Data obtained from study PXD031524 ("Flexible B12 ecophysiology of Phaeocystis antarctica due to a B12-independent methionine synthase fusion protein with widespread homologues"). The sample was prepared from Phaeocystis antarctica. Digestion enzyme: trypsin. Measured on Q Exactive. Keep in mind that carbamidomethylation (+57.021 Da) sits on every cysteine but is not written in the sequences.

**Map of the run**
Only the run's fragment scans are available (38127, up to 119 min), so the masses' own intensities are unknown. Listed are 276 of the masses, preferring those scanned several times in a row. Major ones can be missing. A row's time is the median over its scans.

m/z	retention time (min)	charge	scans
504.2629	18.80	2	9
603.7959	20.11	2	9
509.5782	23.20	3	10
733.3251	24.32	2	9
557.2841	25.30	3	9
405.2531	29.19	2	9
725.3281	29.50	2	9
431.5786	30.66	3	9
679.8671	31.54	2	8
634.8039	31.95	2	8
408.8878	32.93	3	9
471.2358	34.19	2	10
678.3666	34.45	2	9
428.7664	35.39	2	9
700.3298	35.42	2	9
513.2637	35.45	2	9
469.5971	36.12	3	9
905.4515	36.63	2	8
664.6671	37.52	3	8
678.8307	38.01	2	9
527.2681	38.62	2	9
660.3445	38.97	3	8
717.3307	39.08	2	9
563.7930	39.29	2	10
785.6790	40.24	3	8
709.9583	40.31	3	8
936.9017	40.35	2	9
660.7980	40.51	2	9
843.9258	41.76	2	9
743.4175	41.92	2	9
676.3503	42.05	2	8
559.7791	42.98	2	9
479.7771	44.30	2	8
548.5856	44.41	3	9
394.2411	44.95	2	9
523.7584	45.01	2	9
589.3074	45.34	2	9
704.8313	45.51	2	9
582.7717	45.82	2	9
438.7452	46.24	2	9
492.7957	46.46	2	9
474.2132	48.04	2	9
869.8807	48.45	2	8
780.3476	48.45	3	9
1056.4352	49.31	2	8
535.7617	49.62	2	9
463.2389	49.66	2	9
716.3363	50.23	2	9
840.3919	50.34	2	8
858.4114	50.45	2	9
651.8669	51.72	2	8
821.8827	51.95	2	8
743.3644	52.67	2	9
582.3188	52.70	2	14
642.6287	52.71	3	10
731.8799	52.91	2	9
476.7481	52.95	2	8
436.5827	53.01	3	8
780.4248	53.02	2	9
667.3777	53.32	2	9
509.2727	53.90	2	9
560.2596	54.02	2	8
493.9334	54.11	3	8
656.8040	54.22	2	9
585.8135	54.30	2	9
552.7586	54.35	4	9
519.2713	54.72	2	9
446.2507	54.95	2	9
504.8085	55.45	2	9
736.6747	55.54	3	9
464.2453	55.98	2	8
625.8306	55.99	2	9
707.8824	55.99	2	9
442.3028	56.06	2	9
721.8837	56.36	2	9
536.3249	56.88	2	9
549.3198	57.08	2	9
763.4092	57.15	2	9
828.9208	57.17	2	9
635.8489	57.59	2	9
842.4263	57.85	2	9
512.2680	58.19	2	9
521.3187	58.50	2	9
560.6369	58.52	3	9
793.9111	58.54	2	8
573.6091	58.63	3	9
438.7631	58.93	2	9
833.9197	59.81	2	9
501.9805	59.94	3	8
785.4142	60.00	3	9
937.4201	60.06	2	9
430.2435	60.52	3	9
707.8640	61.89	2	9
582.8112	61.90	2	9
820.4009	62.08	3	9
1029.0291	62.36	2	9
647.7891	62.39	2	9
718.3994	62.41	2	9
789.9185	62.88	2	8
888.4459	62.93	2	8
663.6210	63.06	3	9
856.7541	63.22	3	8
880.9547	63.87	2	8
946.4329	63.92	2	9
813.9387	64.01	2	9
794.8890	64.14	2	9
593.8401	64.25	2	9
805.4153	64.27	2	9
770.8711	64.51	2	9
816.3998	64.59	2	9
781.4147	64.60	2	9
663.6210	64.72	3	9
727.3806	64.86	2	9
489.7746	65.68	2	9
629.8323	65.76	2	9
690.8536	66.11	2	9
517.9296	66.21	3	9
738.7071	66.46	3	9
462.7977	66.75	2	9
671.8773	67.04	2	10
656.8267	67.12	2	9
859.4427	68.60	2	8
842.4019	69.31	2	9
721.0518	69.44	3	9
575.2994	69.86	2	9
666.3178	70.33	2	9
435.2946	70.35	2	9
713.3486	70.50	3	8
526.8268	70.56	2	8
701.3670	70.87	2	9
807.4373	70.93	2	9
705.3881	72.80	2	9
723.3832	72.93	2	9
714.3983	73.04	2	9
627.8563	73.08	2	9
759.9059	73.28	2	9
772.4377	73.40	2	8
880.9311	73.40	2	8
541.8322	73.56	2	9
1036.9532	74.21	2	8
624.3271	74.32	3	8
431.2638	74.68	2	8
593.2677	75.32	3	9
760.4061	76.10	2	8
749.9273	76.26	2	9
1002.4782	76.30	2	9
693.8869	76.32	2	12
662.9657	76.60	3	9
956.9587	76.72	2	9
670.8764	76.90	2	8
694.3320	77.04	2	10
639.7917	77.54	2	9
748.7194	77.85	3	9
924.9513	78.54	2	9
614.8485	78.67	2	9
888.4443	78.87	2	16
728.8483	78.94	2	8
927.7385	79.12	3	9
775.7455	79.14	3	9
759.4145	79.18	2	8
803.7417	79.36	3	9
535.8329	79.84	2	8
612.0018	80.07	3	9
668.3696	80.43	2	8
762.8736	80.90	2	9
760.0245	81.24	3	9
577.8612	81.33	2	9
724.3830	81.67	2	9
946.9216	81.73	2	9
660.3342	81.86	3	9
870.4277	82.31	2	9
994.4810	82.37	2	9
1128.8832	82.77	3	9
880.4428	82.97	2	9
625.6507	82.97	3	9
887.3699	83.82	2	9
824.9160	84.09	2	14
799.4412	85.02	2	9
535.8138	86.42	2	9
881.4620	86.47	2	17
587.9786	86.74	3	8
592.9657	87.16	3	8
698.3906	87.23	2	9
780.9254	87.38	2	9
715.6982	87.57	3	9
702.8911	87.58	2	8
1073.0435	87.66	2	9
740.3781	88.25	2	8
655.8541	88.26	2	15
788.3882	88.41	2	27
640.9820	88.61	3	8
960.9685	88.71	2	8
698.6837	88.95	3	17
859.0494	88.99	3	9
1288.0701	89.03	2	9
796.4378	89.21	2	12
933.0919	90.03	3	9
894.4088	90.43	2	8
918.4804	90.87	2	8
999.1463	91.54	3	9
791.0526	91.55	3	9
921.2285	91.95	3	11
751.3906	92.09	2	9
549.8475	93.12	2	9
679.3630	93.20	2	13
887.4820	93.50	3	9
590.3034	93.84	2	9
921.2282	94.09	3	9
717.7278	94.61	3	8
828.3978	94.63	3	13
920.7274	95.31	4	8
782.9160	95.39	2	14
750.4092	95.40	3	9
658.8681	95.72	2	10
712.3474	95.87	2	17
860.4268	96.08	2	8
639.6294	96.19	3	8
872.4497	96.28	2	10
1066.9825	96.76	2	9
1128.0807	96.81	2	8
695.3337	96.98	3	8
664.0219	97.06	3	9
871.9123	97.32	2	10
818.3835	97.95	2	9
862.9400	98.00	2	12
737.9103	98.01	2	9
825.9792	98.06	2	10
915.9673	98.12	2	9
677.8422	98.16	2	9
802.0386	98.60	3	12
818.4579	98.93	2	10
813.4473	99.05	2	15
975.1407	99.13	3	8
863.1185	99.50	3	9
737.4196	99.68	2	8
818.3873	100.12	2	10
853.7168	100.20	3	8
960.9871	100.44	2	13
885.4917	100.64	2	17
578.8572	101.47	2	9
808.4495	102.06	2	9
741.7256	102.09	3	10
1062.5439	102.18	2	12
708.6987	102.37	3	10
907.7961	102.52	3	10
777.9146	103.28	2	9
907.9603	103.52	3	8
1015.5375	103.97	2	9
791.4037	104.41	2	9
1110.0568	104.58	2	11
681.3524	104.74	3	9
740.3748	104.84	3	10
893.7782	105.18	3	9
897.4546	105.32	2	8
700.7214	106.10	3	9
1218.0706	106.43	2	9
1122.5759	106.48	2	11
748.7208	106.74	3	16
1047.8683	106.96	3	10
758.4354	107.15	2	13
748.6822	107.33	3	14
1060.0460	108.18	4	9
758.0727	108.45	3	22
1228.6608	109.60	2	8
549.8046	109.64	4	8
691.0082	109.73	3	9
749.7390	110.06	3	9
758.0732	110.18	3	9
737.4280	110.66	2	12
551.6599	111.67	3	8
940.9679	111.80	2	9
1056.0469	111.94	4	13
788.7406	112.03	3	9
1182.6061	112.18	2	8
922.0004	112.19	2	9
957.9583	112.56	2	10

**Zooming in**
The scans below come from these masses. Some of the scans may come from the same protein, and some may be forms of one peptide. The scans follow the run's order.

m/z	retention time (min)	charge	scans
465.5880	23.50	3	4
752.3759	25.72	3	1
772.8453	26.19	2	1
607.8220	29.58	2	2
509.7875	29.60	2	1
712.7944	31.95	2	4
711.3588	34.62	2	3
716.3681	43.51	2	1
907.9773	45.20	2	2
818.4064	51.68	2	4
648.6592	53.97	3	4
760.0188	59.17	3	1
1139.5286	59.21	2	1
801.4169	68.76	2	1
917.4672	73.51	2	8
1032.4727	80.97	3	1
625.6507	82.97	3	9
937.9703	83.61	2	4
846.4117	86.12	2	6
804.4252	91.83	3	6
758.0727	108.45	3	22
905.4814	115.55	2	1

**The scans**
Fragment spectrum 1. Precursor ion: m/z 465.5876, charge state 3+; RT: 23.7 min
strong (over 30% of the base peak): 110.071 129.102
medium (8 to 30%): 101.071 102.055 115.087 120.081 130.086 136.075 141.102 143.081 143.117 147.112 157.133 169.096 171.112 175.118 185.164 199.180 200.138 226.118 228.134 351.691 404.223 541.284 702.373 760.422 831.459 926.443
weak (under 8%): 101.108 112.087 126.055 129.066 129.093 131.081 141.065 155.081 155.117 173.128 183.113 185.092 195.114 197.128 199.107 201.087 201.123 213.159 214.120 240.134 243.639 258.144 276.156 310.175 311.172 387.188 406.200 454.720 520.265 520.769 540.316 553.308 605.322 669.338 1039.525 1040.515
Explained peaks:
y1 +R 175.118
y3 +QT 404.223
y4 +H 541.284
y5 +Q 669.338
y7 +EQ 926.443
y8 +L 1039.525
y8 2+ 520.265
y7-H2O 2+ 454.720
b2-NH3 226.118
a1 101.108
Q immonium 101.071
E immonium 102.055
H immonium 110.071
R-NH3 immonium 112.087
Interpretation: KNILEQQHQTR
Est. probability: 99%
From: Polyadenylate-binding protein (PANT1444_LOCUS11531, A0A7S0ETD6)

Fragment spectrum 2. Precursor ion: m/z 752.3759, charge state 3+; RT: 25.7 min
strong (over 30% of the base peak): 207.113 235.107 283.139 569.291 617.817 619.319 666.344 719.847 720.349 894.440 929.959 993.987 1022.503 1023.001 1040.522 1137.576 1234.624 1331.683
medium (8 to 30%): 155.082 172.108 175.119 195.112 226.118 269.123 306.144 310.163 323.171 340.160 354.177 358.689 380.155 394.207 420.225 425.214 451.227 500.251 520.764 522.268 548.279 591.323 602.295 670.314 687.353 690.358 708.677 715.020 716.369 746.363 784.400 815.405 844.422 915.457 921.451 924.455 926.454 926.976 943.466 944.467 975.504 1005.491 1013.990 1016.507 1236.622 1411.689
Explained peaks:
y1 +R 175.119
y5 687.353
y6 +Q 815.405
y7 +Q 943.466
y8 +P 1040.522
y8 2+ 520.764
y9 +P 1137.576
y9 2+ 569.291
y10 +P 1234.624
y10 2+ 617.817
y11 +P 1331.683
y11 2+ 666.344
y16 2+ 926.976
y17 2+ +P 975.504
b2 +AY 235.107
b3 +A 306.144
b5 +PP 500.251
b9 924.455
a2 207.113
int(PP) 195.112
int(PQ) 226.118
int(PPQ) 323.171
int(PQQ) 354.177
int(QAPP) 394.207
int(PPPQ) 420.225
int(PQQA) 425.214
int(PPQQ) 451.227
int(PPQQA) 522.268
int(PPPQQ) 548.279
int(PPPQQA) 619.319
y7 iso1 944.467
Interpretation: AYAPPPQQAPPPPQQQQQQR
Est. probability: 90%
From: Tubulin/FtsZ 2-layer sandwich domain-containing protein (PANT1444_LOCUS8147, A0A7S0EFR3)

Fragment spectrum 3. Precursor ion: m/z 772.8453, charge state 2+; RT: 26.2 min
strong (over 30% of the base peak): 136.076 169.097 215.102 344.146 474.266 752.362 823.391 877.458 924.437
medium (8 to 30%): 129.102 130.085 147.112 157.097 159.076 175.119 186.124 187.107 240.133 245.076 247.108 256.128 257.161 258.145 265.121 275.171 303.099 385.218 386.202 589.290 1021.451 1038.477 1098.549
Explained peaks:
y1 +K 147.112
y2 +Q 275.171
y4 +AQ 474.266
y5 +D 589.290
y6 +Y 752.362
y7 +A 823.391
y8 +T 924.437
y9 +N 1038.477
b2 +VD 215.102
b3 +E 344.146
y1-H2O 129.102
y1-NH3 130.085
y2-H2O 257.161
y2-NH3 258.145
y3-H2O 385.218
y3-NH3 386.202
y9-NH3 1021.451
a2 187.107
int(DE) 245.076
Y immonium 136.076
Interpretation: VDEYNTAYDAQQK
Est. probability: 99%
From: ABC transporter domain-containing protein (PANT1444_LOCUS11030, A0A7S0ENA9)

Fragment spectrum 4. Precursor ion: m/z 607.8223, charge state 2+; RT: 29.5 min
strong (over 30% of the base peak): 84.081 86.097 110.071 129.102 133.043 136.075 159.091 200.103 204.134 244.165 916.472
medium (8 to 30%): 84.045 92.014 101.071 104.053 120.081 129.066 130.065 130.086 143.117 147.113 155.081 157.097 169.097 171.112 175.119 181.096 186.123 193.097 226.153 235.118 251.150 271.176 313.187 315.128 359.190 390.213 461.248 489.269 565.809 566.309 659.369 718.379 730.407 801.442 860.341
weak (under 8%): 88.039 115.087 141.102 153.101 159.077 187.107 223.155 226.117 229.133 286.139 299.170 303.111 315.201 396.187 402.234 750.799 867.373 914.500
Explained peaks:
y1 +K 147.113
y2 +P 244.165
y3 +A 315.201
y4 +S 402.234
y5 +S 489.269
y7 +GL 659.369
y8 +A 730.407
y9 +A 801.442
y10 +D 916.472
b2 +AG 129.066
b3 +A 200.103
b4 +V 299.170
y1-H2O 129.102
y1-NH3 130.086
y2-H2O 226.153
b5-H2O 396.187
a2 101.071
a4 271.176
int(AVD) 286.139
int(AAGL) 313.187
int(DAAG) 315.128
int(LSSA) 359.190
K-NH3 immonium 84.081
L/I immonium 86.097
D immonium 88.039
Interpretation: AGAVDAAGLSSAPK
Est. probability: 99%
From: tRNA-binding domain-containing protein (PANT1444_LOCUS18764, A0A7S0I019)

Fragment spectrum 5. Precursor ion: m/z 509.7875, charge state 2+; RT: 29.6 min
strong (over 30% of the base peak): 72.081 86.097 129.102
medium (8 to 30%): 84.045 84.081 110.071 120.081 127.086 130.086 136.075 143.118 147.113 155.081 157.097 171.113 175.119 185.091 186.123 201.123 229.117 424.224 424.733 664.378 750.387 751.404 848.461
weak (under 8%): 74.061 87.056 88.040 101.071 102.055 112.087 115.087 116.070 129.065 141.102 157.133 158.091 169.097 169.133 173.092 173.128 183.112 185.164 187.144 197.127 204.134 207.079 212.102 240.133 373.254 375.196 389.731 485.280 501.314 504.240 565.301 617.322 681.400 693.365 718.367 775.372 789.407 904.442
Explained peaks:
y1 +R 175.119
y3 +VV 373.254
y4 +Q 501.314
y5 +Y 664.378
y6 +S 751.404
y7 +P 848.461
y7 2+ 424.733
b2 +VA 171.113
y1-NH3 158.091
a2 143.118
V immonium 72.081
Q-NH3 immonium 84.045
Q immonium 101.071
R-NH3 immonium 112.087
Y immonium 136.075
Interpretation: VAPSYQVVR
Est. probability: 99%
From: Rab GDP dissociation inhibitor (PANT1444_LOCUS5469, A0A7S0HHQ9)

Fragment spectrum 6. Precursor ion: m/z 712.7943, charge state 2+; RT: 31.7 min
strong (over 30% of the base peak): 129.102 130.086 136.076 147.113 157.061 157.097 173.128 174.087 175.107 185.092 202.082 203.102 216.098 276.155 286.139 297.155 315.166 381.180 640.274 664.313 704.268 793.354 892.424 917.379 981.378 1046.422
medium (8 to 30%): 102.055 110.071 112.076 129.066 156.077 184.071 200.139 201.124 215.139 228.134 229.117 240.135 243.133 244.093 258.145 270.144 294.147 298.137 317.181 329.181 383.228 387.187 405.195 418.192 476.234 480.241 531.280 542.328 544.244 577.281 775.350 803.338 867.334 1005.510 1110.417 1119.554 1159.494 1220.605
Explained peaks:
y1 +K 147.113
y2 +M(ox) 294.147
y3 +S 381.180
y4 +Y 544.244
y5 +C 704.268
y6 +Y 867.334
y7 +N 981.378
y8 +E 1110.417
b2 +NS 202.082
b3 +L 315.166
y1-H2O 129.102
y1-NH3 130.086
y3-CH4SO 317.181
y4-CH4SO 480.241
y5-CH4SO 640.274
y6-CH4SO 803.338
y7-CH4SO 917.379
y8-CH4SO 1046.422
b2-H2O 184.071
b3-H2O 297.155
b3-NH3 298.137
a2 174.087
E immonium 102.055
Y immonium 136.076
Interpretation: NSLENYCYSM(ox)K
Est. probability: 99%
From: Heat shock protein 70 (PANT1444_LOCUS8544, A0A7S0EID2)

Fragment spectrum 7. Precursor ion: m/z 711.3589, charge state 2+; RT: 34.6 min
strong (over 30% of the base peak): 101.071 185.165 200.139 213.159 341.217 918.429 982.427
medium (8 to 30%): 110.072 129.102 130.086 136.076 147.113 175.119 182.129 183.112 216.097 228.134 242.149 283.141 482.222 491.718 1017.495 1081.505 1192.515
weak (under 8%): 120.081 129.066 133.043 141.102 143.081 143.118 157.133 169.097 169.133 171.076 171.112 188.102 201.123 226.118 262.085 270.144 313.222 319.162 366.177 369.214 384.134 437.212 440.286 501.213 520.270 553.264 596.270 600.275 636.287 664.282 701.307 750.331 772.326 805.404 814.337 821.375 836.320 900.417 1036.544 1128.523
Explained peaks:
y1 +K 147.113
y3 +GD 319.162
y4 +Y 482.222
y5 +A 553.264
y7 +NM(ox) 814.337
y9 +PA 982.427
y9 2+ 491.718
y10 +V 1081.505
b2 +VI 213.159
b3 +Q 341.217
b4 +V 440.286
y1-H2O 129.102
y1-NH3 130.086
y8-CH4SO 821.375
y9-CH4SO 918.429
y10-CH4SO 1017.495
y11-NH3 1192.515
y11-H2O 2+ 596.270
a2 185.165
a3 313.222
int(PA-CO) 141.102
int(PA) 169.097
int(QV-CO) 200.139
int(QV) 228.134
int(IQ) 242.149
int(NM(ox)) 262.085
int(PAN) 283.141
int(PANM(ox)A) 501.213
Q immonium 101.071
Y immonium 136.076
Interpretation: VIQVPANM(ox)AYGDK
Est. probability: 99%
From: peptidylprolyl isomerase (PANT1444_LOCUS11802, A0A7S0EQA8)

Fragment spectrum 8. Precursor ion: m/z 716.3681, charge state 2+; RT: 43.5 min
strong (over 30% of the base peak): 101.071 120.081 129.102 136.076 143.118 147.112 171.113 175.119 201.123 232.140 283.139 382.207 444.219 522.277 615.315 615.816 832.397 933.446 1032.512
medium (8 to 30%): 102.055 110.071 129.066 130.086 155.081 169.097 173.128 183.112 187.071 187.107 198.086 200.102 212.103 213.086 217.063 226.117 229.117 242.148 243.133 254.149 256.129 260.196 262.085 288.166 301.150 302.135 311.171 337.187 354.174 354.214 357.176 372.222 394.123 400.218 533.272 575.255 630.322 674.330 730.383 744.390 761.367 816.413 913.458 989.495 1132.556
Explained peaks:
y1 +R 175.119
y2 +G 232.140
y4 +PD 444.219
y5 +M 575.255
y6 +V 674.330
y7 +S 761.367
y8 +A 832.397
y9 +T 933.446
y10 +V 1032.512
b2 +AG 129.066
b3 +A 200.102
b4 +T 301.150
b5 +V 400.218
b4-H2O 283.139
b5-H2O 382.207
a2 101.071
a5 372.222
Interpretation: AGATVVTASVMPDGR
Est. probability: 99%
From: DJ-1/PfpI domain-containing protein (PANT1444_LOCUS12911, A0A7S0ETD5)

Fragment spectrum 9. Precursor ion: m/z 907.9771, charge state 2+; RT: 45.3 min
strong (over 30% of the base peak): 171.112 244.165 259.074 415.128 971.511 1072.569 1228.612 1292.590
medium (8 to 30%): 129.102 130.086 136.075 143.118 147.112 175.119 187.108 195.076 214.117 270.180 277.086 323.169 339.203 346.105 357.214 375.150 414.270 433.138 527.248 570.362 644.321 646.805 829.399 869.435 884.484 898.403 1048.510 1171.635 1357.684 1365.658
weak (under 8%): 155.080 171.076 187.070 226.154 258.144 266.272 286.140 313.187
Explained peaks:
y1 +K 147.112
y2 +P 244.165
y4 +AV 414.270
y6 +GV 570.362
y10 884.484
y11 +S 971.511
y12 +T 1072.569
y13 +V 1171.635
y15 +GE 1357.684
b2 +AV 171.112
b3 +V 270.180
b4 +S 357.214
b7 +TGE 644.321
y1-H2O 129.102
y1-NH3 130.086
y2-H2O 226.154
b4-H2O 339.203
a2 143.118
int(GE) 187.070
int(VS) 187.108
int(GEV) 286.140
int(STGE) 375.150
Interpretation: AVVSTGEVTSGAGEGVAVPK
Est. probability: 99%
From: DNA-directed RNA polymerase (PANT1444_LOCUS10006, A0A7S0EMM0)

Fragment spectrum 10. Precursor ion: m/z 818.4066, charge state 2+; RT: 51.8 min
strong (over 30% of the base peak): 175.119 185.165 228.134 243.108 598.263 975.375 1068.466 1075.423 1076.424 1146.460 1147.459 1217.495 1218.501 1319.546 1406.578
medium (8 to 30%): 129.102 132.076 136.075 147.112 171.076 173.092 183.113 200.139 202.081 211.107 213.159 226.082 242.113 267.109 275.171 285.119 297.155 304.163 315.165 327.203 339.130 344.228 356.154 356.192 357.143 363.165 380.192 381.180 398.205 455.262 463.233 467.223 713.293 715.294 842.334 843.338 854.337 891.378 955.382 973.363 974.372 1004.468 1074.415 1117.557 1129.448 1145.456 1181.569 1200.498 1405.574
Explained peaks:
y1 +K 147.112
y3 +GA 275.171
y5 +GM 463.233
y8 +EM(ox)D 854.337
y9 +T 955.382
y10 +L 1068.466
y11 +I 1181.569
b2 +VI 213.159
b3 +N 327.203
b4 +Q 455.262
y1-H2O 129.102
y2-H2O 200.139
y10-CH4SO 1004.468
y11-CH4SO 1117.557
a2 185.165
Interpretation: VINQILTEM(ox)DGMGAK
Est. probability: 90%
From: AAA+ ATPase domain-containing protein (PANT1444_LOCUS8165, A0A7S0EFU5)

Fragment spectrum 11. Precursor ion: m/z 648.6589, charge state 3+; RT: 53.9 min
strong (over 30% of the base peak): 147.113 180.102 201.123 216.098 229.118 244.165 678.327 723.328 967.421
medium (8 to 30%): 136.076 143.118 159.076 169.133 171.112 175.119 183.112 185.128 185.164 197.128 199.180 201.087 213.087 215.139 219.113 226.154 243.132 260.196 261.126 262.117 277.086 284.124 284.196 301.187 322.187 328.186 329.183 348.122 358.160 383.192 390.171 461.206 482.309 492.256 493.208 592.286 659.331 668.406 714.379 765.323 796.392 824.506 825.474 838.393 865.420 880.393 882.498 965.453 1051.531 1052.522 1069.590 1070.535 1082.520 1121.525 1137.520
Explained peaks:
y1 +K 147.113
y2 +P 244.165
y6 659.331
y7 +H 796.392
b2 +IM(ox) 261.126
b3 +E 390.171
b4 +A 461.206
y2-H2O 226.154
b2-CH4SO 197.128
b12-NH3 2+ 678.327
Interpretation: IM(ox)EALSVLQM(ox)HSDNVPK
Est. probability: 90%
From: Polyadenylate-binding protein (PANT1444_LOCUS11531, A0A7S0ETD6)

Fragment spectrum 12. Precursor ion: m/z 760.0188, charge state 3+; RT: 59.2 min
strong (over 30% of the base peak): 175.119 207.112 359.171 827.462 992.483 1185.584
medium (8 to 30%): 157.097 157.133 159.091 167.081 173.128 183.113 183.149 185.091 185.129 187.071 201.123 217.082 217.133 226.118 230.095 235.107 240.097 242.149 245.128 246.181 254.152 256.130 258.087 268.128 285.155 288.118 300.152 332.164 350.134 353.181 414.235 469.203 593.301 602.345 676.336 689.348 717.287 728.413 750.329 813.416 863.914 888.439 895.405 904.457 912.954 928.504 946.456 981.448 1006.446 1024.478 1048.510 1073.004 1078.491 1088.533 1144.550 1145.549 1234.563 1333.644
Explained peaks:
y2 +VK 246.181
y6 602.345
y8 +PQ 827.462
y8 2+ 414.235
y9 +T 928.504
y10 +C 1088.533
y11 +P 1185.584
y11 2+ 593.301
y17 2+ 946.456
b2 +VT 201.123
b2-H2O 183.113
b3-H2O 254.152
b7-H2O 717.287
a2 173.128
int(TAD) 288.118
int(PFN) 359.171
int(PQAGD) 469.203
Interpretation: VTADTCSPFNPCTPQAGDIVK
Est. probability: 90%
From: peptidylprolyl isomerase (PANT1444_LOCUS11802, A0A7S0EQA8)

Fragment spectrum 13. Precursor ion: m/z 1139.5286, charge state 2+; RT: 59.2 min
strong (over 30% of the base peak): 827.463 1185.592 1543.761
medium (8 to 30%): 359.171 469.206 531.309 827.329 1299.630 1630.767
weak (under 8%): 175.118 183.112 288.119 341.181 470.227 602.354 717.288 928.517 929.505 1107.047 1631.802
The same neutral mass as scan 12, in a different charge state and at about the same time. Recurring here: scan 12's y6, y8, y9 and y11.
Explained peaks:
y5 531.309
y6 +A 602.354
y8 +PQ 827.463
y9 +T 928.517
y11 +PC 1185.592
y12 +N 1299.630
y14 +PF 1543.761
y15 +S 1630.767
b2-H2O 183.112
b5-H2O 470.227
b7-H2O 717.288
int(TAD) 288.119
int(PFN) 359.171
int(PQAGD) 469.206
Interpretation: VTADTCSPFNPCTPQAGDIVK
Est. probability: 90%
From: peptidylprolyl isomerase (PANT1444_LOCUS11802, A0A7S0EQA8)

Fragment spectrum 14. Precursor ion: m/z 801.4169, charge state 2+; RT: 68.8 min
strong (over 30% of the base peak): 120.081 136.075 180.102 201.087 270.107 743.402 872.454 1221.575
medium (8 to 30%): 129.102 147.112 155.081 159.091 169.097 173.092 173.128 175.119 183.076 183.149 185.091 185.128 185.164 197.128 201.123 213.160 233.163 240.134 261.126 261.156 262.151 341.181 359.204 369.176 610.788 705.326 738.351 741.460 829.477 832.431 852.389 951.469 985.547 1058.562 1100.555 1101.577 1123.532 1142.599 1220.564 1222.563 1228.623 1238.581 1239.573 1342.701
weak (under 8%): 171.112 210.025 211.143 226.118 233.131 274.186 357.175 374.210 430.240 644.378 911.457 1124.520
Explained peaks:
y1 +R 175.119
y2 +V 274.186
y7 743.402
y10 +DLE 1100.555
y11 +Q 1228.623
b2 +LM(ox) 261.126
b3 +L 374.210
b2-CH4SO 197.128
a2 233.131
Interpretation: LM(ox)LQDLEPVSGEVR
Est. probability: 99%
From: ABC transporter domain-containing protein (PANT1444_LOCUS11030, A0A7S0ENA9)

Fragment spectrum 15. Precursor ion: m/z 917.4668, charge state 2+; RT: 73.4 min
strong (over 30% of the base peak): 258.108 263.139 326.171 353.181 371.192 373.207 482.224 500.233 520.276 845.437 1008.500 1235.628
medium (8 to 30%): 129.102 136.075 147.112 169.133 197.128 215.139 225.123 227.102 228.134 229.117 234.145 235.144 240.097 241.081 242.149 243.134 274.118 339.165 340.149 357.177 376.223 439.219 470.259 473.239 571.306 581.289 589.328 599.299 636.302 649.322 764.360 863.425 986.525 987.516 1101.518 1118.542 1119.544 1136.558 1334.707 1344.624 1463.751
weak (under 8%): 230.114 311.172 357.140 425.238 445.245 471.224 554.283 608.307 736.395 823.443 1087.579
Explained peaks:
y1 +K 147.112
y3 +PE 373.207
y4 +F 520.276
y5 +E 649.322
y7 +PV 845.437
y8 +Y 1008.500
y9 +Q 1136.558
y10 +V 1235.628
y11 +V 1334.707
y12 +E 1463.751
b2 +EL 243.134
b3 +Q 371.192
b4 +E 500.233
b5 +V 599.299
y1-H2O 129.102
y9-H2O 1118.542
y9-NH3 1119.544
b2-H2O 225.123
b3-H2O 353.181
b4-H2O 482.224
b5-H2O 581.289
a2 215.139
a5 571.306
int(PV-CO) 169.133
int(PV) 197.128
int(PE) 227.102
int(VQ) 228.134
int(EV) 229.117
int(QE-CO) 230.114
int(QE-H2O) 240.097
int(LQ) 242.149
int(QE) 258.108
int(PVE) 326.171
int(QEV-H2O) 339.165
int(QEV) 357.177
int(LQEV) 470.259
int(PVEF) 473.239
Y immonium 136.075
Interpretation: ELQEVVQYPVEFPEK
Est. probability: 99%
From: AAA+ ATPase domain-containing protein (PANT1444_LOCUS8165, A0A7S0EFU5)

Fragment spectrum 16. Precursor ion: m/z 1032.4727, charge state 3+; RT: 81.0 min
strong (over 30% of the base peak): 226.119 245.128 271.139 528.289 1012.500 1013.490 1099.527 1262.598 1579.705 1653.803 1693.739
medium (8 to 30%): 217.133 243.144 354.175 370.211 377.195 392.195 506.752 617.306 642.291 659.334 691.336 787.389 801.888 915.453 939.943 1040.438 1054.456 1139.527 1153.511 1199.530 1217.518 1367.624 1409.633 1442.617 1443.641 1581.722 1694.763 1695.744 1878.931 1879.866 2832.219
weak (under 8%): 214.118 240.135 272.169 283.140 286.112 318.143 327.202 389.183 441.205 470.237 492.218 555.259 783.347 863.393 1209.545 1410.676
Explained peaks:
y4 528.289
y5 +M 659.334
y6 +Q 787.389
y7 +Q 915.453
y8 +P 1012.500
y8 2+ 506.752
y9 +S 1099.527
y10 +Y 1262.598
y13 +PFF 1653.803
y16 +PGA 1878.931
y16 2+ 939.943
b12 1054.456
b13 +Y 1217.518
b16 +PGA 1442.617
y5-NH3 642.291
b13-H2O 1199.530
int(PGA) 226.119
int(PGQ) 283.140
int(YPG) 318.143
int(PQQ) 354.175
int(QAVA) 370.211
int(AYPG) 389.183
int(PFF) 392.195
int(PGAPF) 470.237
int(PFFY) 555.259
int(PGAPFF) 617.306
Interpretation: GPDGGM(ox)PGQAVAYPGAPFFYSPQQMPQQR
Est. probability: 90%
From: Polyadenylate-binding protein (PANT1444_LOCUS11531, A0A7S0ETD6)

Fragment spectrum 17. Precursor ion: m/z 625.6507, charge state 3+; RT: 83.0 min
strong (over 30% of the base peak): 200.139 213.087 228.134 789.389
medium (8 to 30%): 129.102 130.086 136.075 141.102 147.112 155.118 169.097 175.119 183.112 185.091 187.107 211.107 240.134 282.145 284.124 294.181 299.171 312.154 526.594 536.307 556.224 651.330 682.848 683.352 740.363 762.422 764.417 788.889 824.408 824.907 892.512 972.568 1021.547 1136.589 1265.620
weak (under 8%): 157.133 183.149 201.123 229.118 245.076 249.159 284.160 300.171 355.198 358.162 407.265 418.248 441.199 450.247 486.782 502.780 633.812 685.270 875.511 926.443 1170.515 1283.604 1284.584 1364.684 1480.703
Explained peaks:
y1 +K 147.112
y2 +F 294.181
y3 +L 407.265
y4 +E 536.307
y5 +D 651.330
y6 +L 764.417
y7 +K 892.512
y8 +E 1021.547
y9 +D 1136.589
y10 +E 1265.620
y11 +V 1364.684
y11 2+ 682.848
y12 2+ +D 740.363
y13 2+ +P 788.889
y14 2+ +A 824.408
b2 +NL 228.134
b3 +A 299.171
y1-H2O 129.102
y1-NH3 130.086
b2-NH3 211.107
b3-NH3 282.145
a2 200.139
int(AP-CO) 141.102
int(AP) 169.097
int(PD-CO) 185.091
int(VE-CO) 201.123
int(PD) 213.087
int(VE) 229.118
int(ED) 245.076
int(APD) 284.124
int(PDV) 312.154
int(LDE) 358.162
int(PDVE) 441.199
int(PDVED) 556.224
int(PDVEDE) 685.270
y11 2+ iso1 683.352
y13 2+ iso1 789.389
y14 2+ iso1 824.907
Interpretation: NLAPDVEDEKLDELFK
Est. probability: 99%
From: Polyadenylate-binding protein (PANT1444_LOCUS11531, A0A7S0ETD6)

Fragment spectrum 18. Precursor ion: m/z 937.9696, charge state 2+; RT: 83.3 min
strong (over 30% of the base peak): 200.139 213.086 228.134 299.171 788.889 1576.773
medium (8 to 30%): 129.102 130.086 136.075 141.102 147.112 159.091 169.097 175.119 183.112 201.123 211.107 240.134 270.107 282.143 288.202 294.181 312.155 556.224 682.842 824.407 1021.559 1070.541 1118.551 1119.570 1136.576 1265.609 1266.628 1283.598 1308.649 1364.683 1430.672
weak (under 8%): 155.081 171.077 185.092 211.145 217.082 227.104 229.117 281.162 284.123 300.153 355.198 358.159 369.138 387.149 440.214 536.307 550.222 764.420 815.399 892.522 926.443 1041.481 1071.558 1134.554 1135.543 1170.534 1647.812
The same neutral mass as scan 17, at another charge and at about the same time. The peaks in common include that scan's y7, y8, y9, y10, y11, y11 2+, y13 2+ and y14 2+.
Explained peaks:
y1 +K 147.112
y2 +F 294.181
y4 +EL 536.307
y6 +LD 764.420
y7 +K 892.522
y8 +E 1021.559
y9 +D 1136.576
y10 +E 1265.609
y11 +V 1364.683
y11 2+ 682.842
y13 +PD 1576.773
y13 2+ 788.889
y14 +A 1647.812
y14 2+ 824.407
b2 +NL 228.134
b3 +A 299.171
y1-H2O 129.102
y1-NH3 130.086
y9-NH3 1119.570
y14-H2O 2+ 815.399
b2-NH3 211.107
b3-H2O 281.162
b3-NH3 282.143
a2 200.139
int(AP-CO) 141.102
int(AP) 169.097
int(PD-CO) 185.092
int(VE-CO) 201.123
int(PD) 213.086
int(VE) 229.117
int(APD) 284.123
int(PDV) 312.155
int(LDE) 358.159
int(PDVED) 556.224
Interpretation: NLAPDVEDEKLDELFK
Est. probability: 99%
From: Polyadenylate-binding protein (PANT1444_LOCUS11531, A0A7S0ETD6)

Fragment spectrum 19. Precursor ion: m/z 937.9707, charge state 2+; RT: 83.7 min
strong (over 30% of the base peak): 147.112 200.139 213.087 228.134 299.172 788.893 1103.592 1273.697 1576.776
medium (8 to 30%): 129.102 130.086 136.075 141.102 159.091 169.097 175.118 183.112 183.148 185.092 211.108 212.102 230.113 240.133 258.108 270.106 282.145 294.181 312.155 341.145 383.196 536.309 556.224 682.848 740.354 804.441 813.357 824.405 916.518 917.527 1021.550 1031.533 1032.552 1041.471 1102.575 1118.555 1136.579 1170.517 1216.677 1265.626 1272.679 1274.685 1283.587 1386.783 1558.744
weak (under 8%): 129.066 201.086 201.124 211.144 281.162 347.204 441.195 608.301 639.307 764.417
The same precursor as scan 18 and at about the same time. Recurring here: scan 18's y6, y8, y9, y10, y11 2+, y13, y13 2+ and y14 2+.
Explained peaks:
y1 +K 147.112
y2 +F 294.181
y4 +EL 536.309
y6 +LD 764.417
y8 +EK 1021.550
y9 +D 1136.579
y10 +E 1265.626
y11 2+ +V 682.848
y12 2+ +D 740.354
y13 +P 1576.776
y13 2+ 788.893
y14 2+ +A 824.405
b2 +NL 228.134
b3 +A 299.172
y1-H2O 129.102
y1-NH3 130.086
y13-H2O 1558.744
b2-NH3 211.108
b3-H2O 281.162
b3-NH3 282.145
a2 200.139
int(AP-CO) 141.102
int(AP) 169.097
int(PD-CO) 185.092
int(PD) 213.087
int(PDV) 312.155
int(PDVE) 441.195
int(PDVED) 556.224
Interpretation: NLAPDVEDEKLDELFK
Est. probability: 99%
From: Polyadenylate-binding protein (PANT1444_LOCUS11531, A0A7S0ETD6)

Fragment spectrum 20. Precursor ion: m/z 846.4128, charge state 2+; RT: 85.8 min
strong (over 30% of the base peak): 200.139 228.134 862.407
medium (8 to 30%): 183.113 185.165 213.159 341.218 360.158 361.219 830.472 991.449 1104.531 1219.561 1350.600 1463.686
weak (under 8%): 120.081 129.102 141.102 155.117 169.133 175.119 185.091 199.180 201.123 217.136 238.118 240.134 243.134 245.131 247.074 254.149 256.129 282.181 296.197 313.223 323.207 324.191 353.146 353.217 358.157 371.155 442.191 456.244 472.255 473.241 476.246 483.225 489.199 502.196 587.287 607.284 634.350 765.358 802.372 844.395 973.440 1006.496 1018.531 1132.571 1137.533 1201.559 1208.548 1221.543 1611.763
Explained peaks: no ion series assigned
Interpretation: unidentified
A peptide near this m/z would explain some peaks: NILMDLEPGTMDSVR, charge 2, m/z 845.91; its peaks: y1 175.119, b2 228.134, b3 341.218, y3 361.219, b4 472.255, y4 476.246, b5 587.287, y5 607.284, y7 765.358, y8 862.407, y9 991.449, y10 1104.531, y11 1219.561, y12 1350.600, y13 1463.686

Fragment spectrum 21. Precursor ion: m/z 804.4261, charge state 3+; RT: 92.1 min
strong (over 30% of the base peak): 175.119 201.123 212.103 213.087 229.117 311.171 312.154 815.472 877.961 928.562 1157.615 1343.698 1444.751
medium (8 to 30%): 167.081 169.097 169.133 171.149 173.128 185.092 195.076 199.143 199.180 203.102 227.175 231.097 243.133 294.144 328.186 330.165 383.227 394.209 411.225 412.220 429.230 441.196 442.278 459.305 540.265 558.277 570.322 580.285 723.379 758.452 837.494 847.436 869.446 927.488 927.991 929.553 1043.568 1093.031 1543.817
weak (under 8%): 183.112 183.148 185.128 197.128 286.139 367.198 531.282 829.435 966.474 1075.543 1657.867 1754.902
Explained peaks:
y1 +R 175.119
y4 +GVK 459.305
y7 +GLE 758.452
y8 +G 815.472
y9 +I 928.562
y11 +ND 1157.615
y12 +W 1343.698
y13 +T 1444.751
y14 +V 1543.817
y15 +N 1657.867
y15 2+ 829.435
y16 +P 1754.902
y16 2+ 877.961
y17 2+ +V 927.488
b2 +ET 231.097
b3 +V 330.165
b4 +V 429.230
b5 +E 558.277
y4-NH3 442.278
y16-NH3 2+ 869.446
b2-H2O 213.087
b3-H2O 312.154
b4-H2O 411.225
b5-H2O 540.265
a2 203.102
int(VP-CO) 169.133
int(VV-CO) 171.149
int(TV-CO) 173.128
int(TV-H2O) 183.112
int(VP) 197.128
int(VV) 199.143
int(TV) 201.123
int(PN) 212.103
int(VE) 229.117
int(LE) 243.133
int(DIG) 286.139
int(VPN) 311.171
int(VVE) 328.186
int(PNVT) 412.220
y17 2+ iso1 927.991
Interpretation: ETVVEVPNVTWNDIGGLEGVKR
Est. probability: 99%
From: AAA+ ATPase domain-containing protein (PANT1444_LOCUS8165, A0A7S0EFU5)

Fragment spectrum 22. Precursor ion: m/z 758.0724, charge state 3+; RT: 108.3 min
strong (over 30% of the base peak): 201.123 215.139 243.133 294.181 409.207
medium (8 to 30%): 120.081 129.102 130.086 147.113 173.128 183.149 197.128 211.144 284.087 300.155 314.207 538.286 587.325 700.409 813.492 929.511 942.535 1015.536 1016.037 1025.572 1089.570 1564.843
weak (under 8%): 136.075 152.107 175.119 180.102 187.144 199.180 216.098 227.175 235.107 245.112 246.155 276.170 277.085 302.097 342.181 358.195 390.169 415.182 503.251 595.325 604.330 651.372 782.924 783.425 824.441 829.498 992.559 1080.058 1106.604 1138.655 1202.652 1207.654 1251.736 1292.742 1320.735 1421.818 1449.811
Explained peaks: no ion series assigned
Interpretation: unidentified

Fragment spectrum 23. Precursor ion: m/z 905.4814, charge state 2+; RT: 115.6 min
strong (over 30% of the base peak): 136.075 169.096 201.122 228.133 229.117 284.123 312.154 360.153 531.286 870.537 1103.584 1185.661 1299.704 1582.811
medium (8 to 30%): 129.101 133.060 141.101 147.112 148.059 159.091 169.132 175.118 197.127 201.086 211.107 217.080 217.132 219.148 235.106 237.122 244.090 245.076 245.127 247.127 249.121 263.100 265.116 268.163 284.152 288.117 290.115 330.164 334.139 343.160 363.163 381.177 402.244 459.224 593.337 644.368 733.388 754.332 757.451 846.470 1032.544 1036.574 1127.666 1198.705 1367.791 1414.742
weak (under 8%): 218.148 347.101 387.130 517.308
Explained peaks:
y1 +K 147.112
y2 +A 218.148
y4 +WL 517.308
y6 +SE 733.388
y7 +L 846.470
y8 +W 1032.544
y9 +A 1103.584
y11 +PV 1299.704
y12 +D 1414.742
y14 +PA 1582.811
b2 +VQ 228.133
y1-H2O 129.101
y2-NH3 201.122
b2-NH3 211.107
int(PVA) 268.163
int(PAD) 284.123
int(DPV) 312.154
int(LSE) 330.164
int(PADP) 381.177
W immonium 159.091
Interpretation: VQPADPVAWLSEWLAK
Est. probability: 99%
From: Uncharacterized protein (PANT1444_LOCUS19819, A0A6T7U9P6)

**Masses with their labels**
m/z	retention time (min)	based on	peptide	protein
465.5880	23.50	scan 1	KNILEQQHQTR	Polyadenylate-binding protein (A0A7S0ETD6)
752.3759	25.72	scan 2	AYAPPPQQAPPPPQQQQQQR	Tubulin/FtsZ 2-layer sandwich domain-containing protein (A0A7S0EFR3)
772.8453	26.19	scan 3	VDEYNTAYDAQQK	ABC transporter domain-containing protein (A0A7S0ENA9)
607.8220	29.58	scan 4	AGAVDAAGLSSAPK	tRNA-binding domain-containing protein (A0A7S0I019)
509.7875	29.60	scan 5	VAPSYQVVR	Rab GDP dissociation inhibitor (A0A7S0HHQ9)
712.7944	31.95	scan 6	NSLENYCYSM(ox)K	Heat shock protein 70 (A0A7S0EID2)
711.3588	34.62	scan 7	VIQVPANM(ox)AYGDK	peptidylprolyl isomerase (A0A7S0EQA8)
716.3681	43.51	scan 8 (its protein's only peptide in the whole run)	AGATVVTASVMPDGR	DJ-1/PfpI domain-containing protein (A0A7S0ETD5) (rests on one peptide)
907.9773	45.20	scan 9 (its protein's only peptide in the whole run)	AVVSTGEVTSGAGEGVAVPK	DNA-directed RNA polymerase (A0A7S0EMM0) (rests on one peptide)
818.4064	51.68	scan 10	VINQILTEM(ox)DGMGAK	AAA+ ATPase domain-containing protein (A0A7S0EFU5)
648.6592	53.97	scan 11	IM(ox)EALSVLQM(ox)HSDNVPK	Polyadenylate-binding protein (A0A7S0ETD6)
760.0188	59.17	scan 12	VTADTCSPFNPCTPQAGDIVK	peptidylprolyl isomerase (A0A7S0EQA8)
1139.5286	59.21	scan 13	VTADTCSPFNPCTPQAGDIVK	peptidylprolyl isomerase (A0A7S0EQA8)
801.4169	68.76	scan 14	LM(ox)LQDLEPVSGEVR	ABC transporter domain-containing protein (A0A7S0ENA9)
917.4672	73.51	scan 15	ELQEVVQYPVEFPEK	AAA+ ATPase domain-containing protein (A0A7S0EFU5)
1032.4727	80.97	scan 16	GPDGGM(ox)PGQAVAYPGAPFFYSPQQMPQQR	Polyadenylate-binding protein (A0A7S0ETD6)
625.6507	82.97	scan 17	NLAPDVEDEKLDELFK	Polyadenylate-binding protein (A0A7S0ETD6)
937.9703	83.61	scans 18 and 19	NLAPDVEDEKLDELFK	Polyadenylate-binding protein (A0A7S0ETD6)
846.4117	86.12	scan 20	not assigned	-
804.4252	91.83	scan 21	ETVVEVPNVTWNDIGGLEGVKR	AAA+ ATPase domain-containing protein (A0A7S0EFU5)
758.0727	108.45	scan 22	not assigned	-
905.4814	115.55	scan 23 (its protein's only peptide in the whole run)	VQPADPVAWLSEWLAK	Uncharacterized protein (A0A6T7U9P6) (rests on one peptide)

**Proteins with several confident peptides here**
- Scans 1, 11, 16, 17, 18 and 19: 4 peptides of Polyadenylate-binding protein (PANT1444_LOCUS11531, A0A7S0ETD6). These scans cover residues 141-156, 320-330, 341-369 and 547-563 of its 572 residues.
- Scans 3 and 14: 2 peptides of ABC transporter domain-containing protein (PANT1444_LOCUS11030, A0A7S0ENA9). These scans cover residues 70-82 and 224-237 of its 596 residues.
- Scans 7, 12 and 13: 2 peptides of peptidylprolyl isomerase (PANT1444_LOCUS11802, A0A7S0EQA8). These scans cover residues 75-95 and 148-160 of its 195 residues.
- Scans 10, 15 and 21: 3 peptides of AAA+ ATPase domain-containing protein (PANT1444_LOCUS8165, A0A7S0EFU5). These scans cover residues 106-142 and 240-254 of its 281 residues.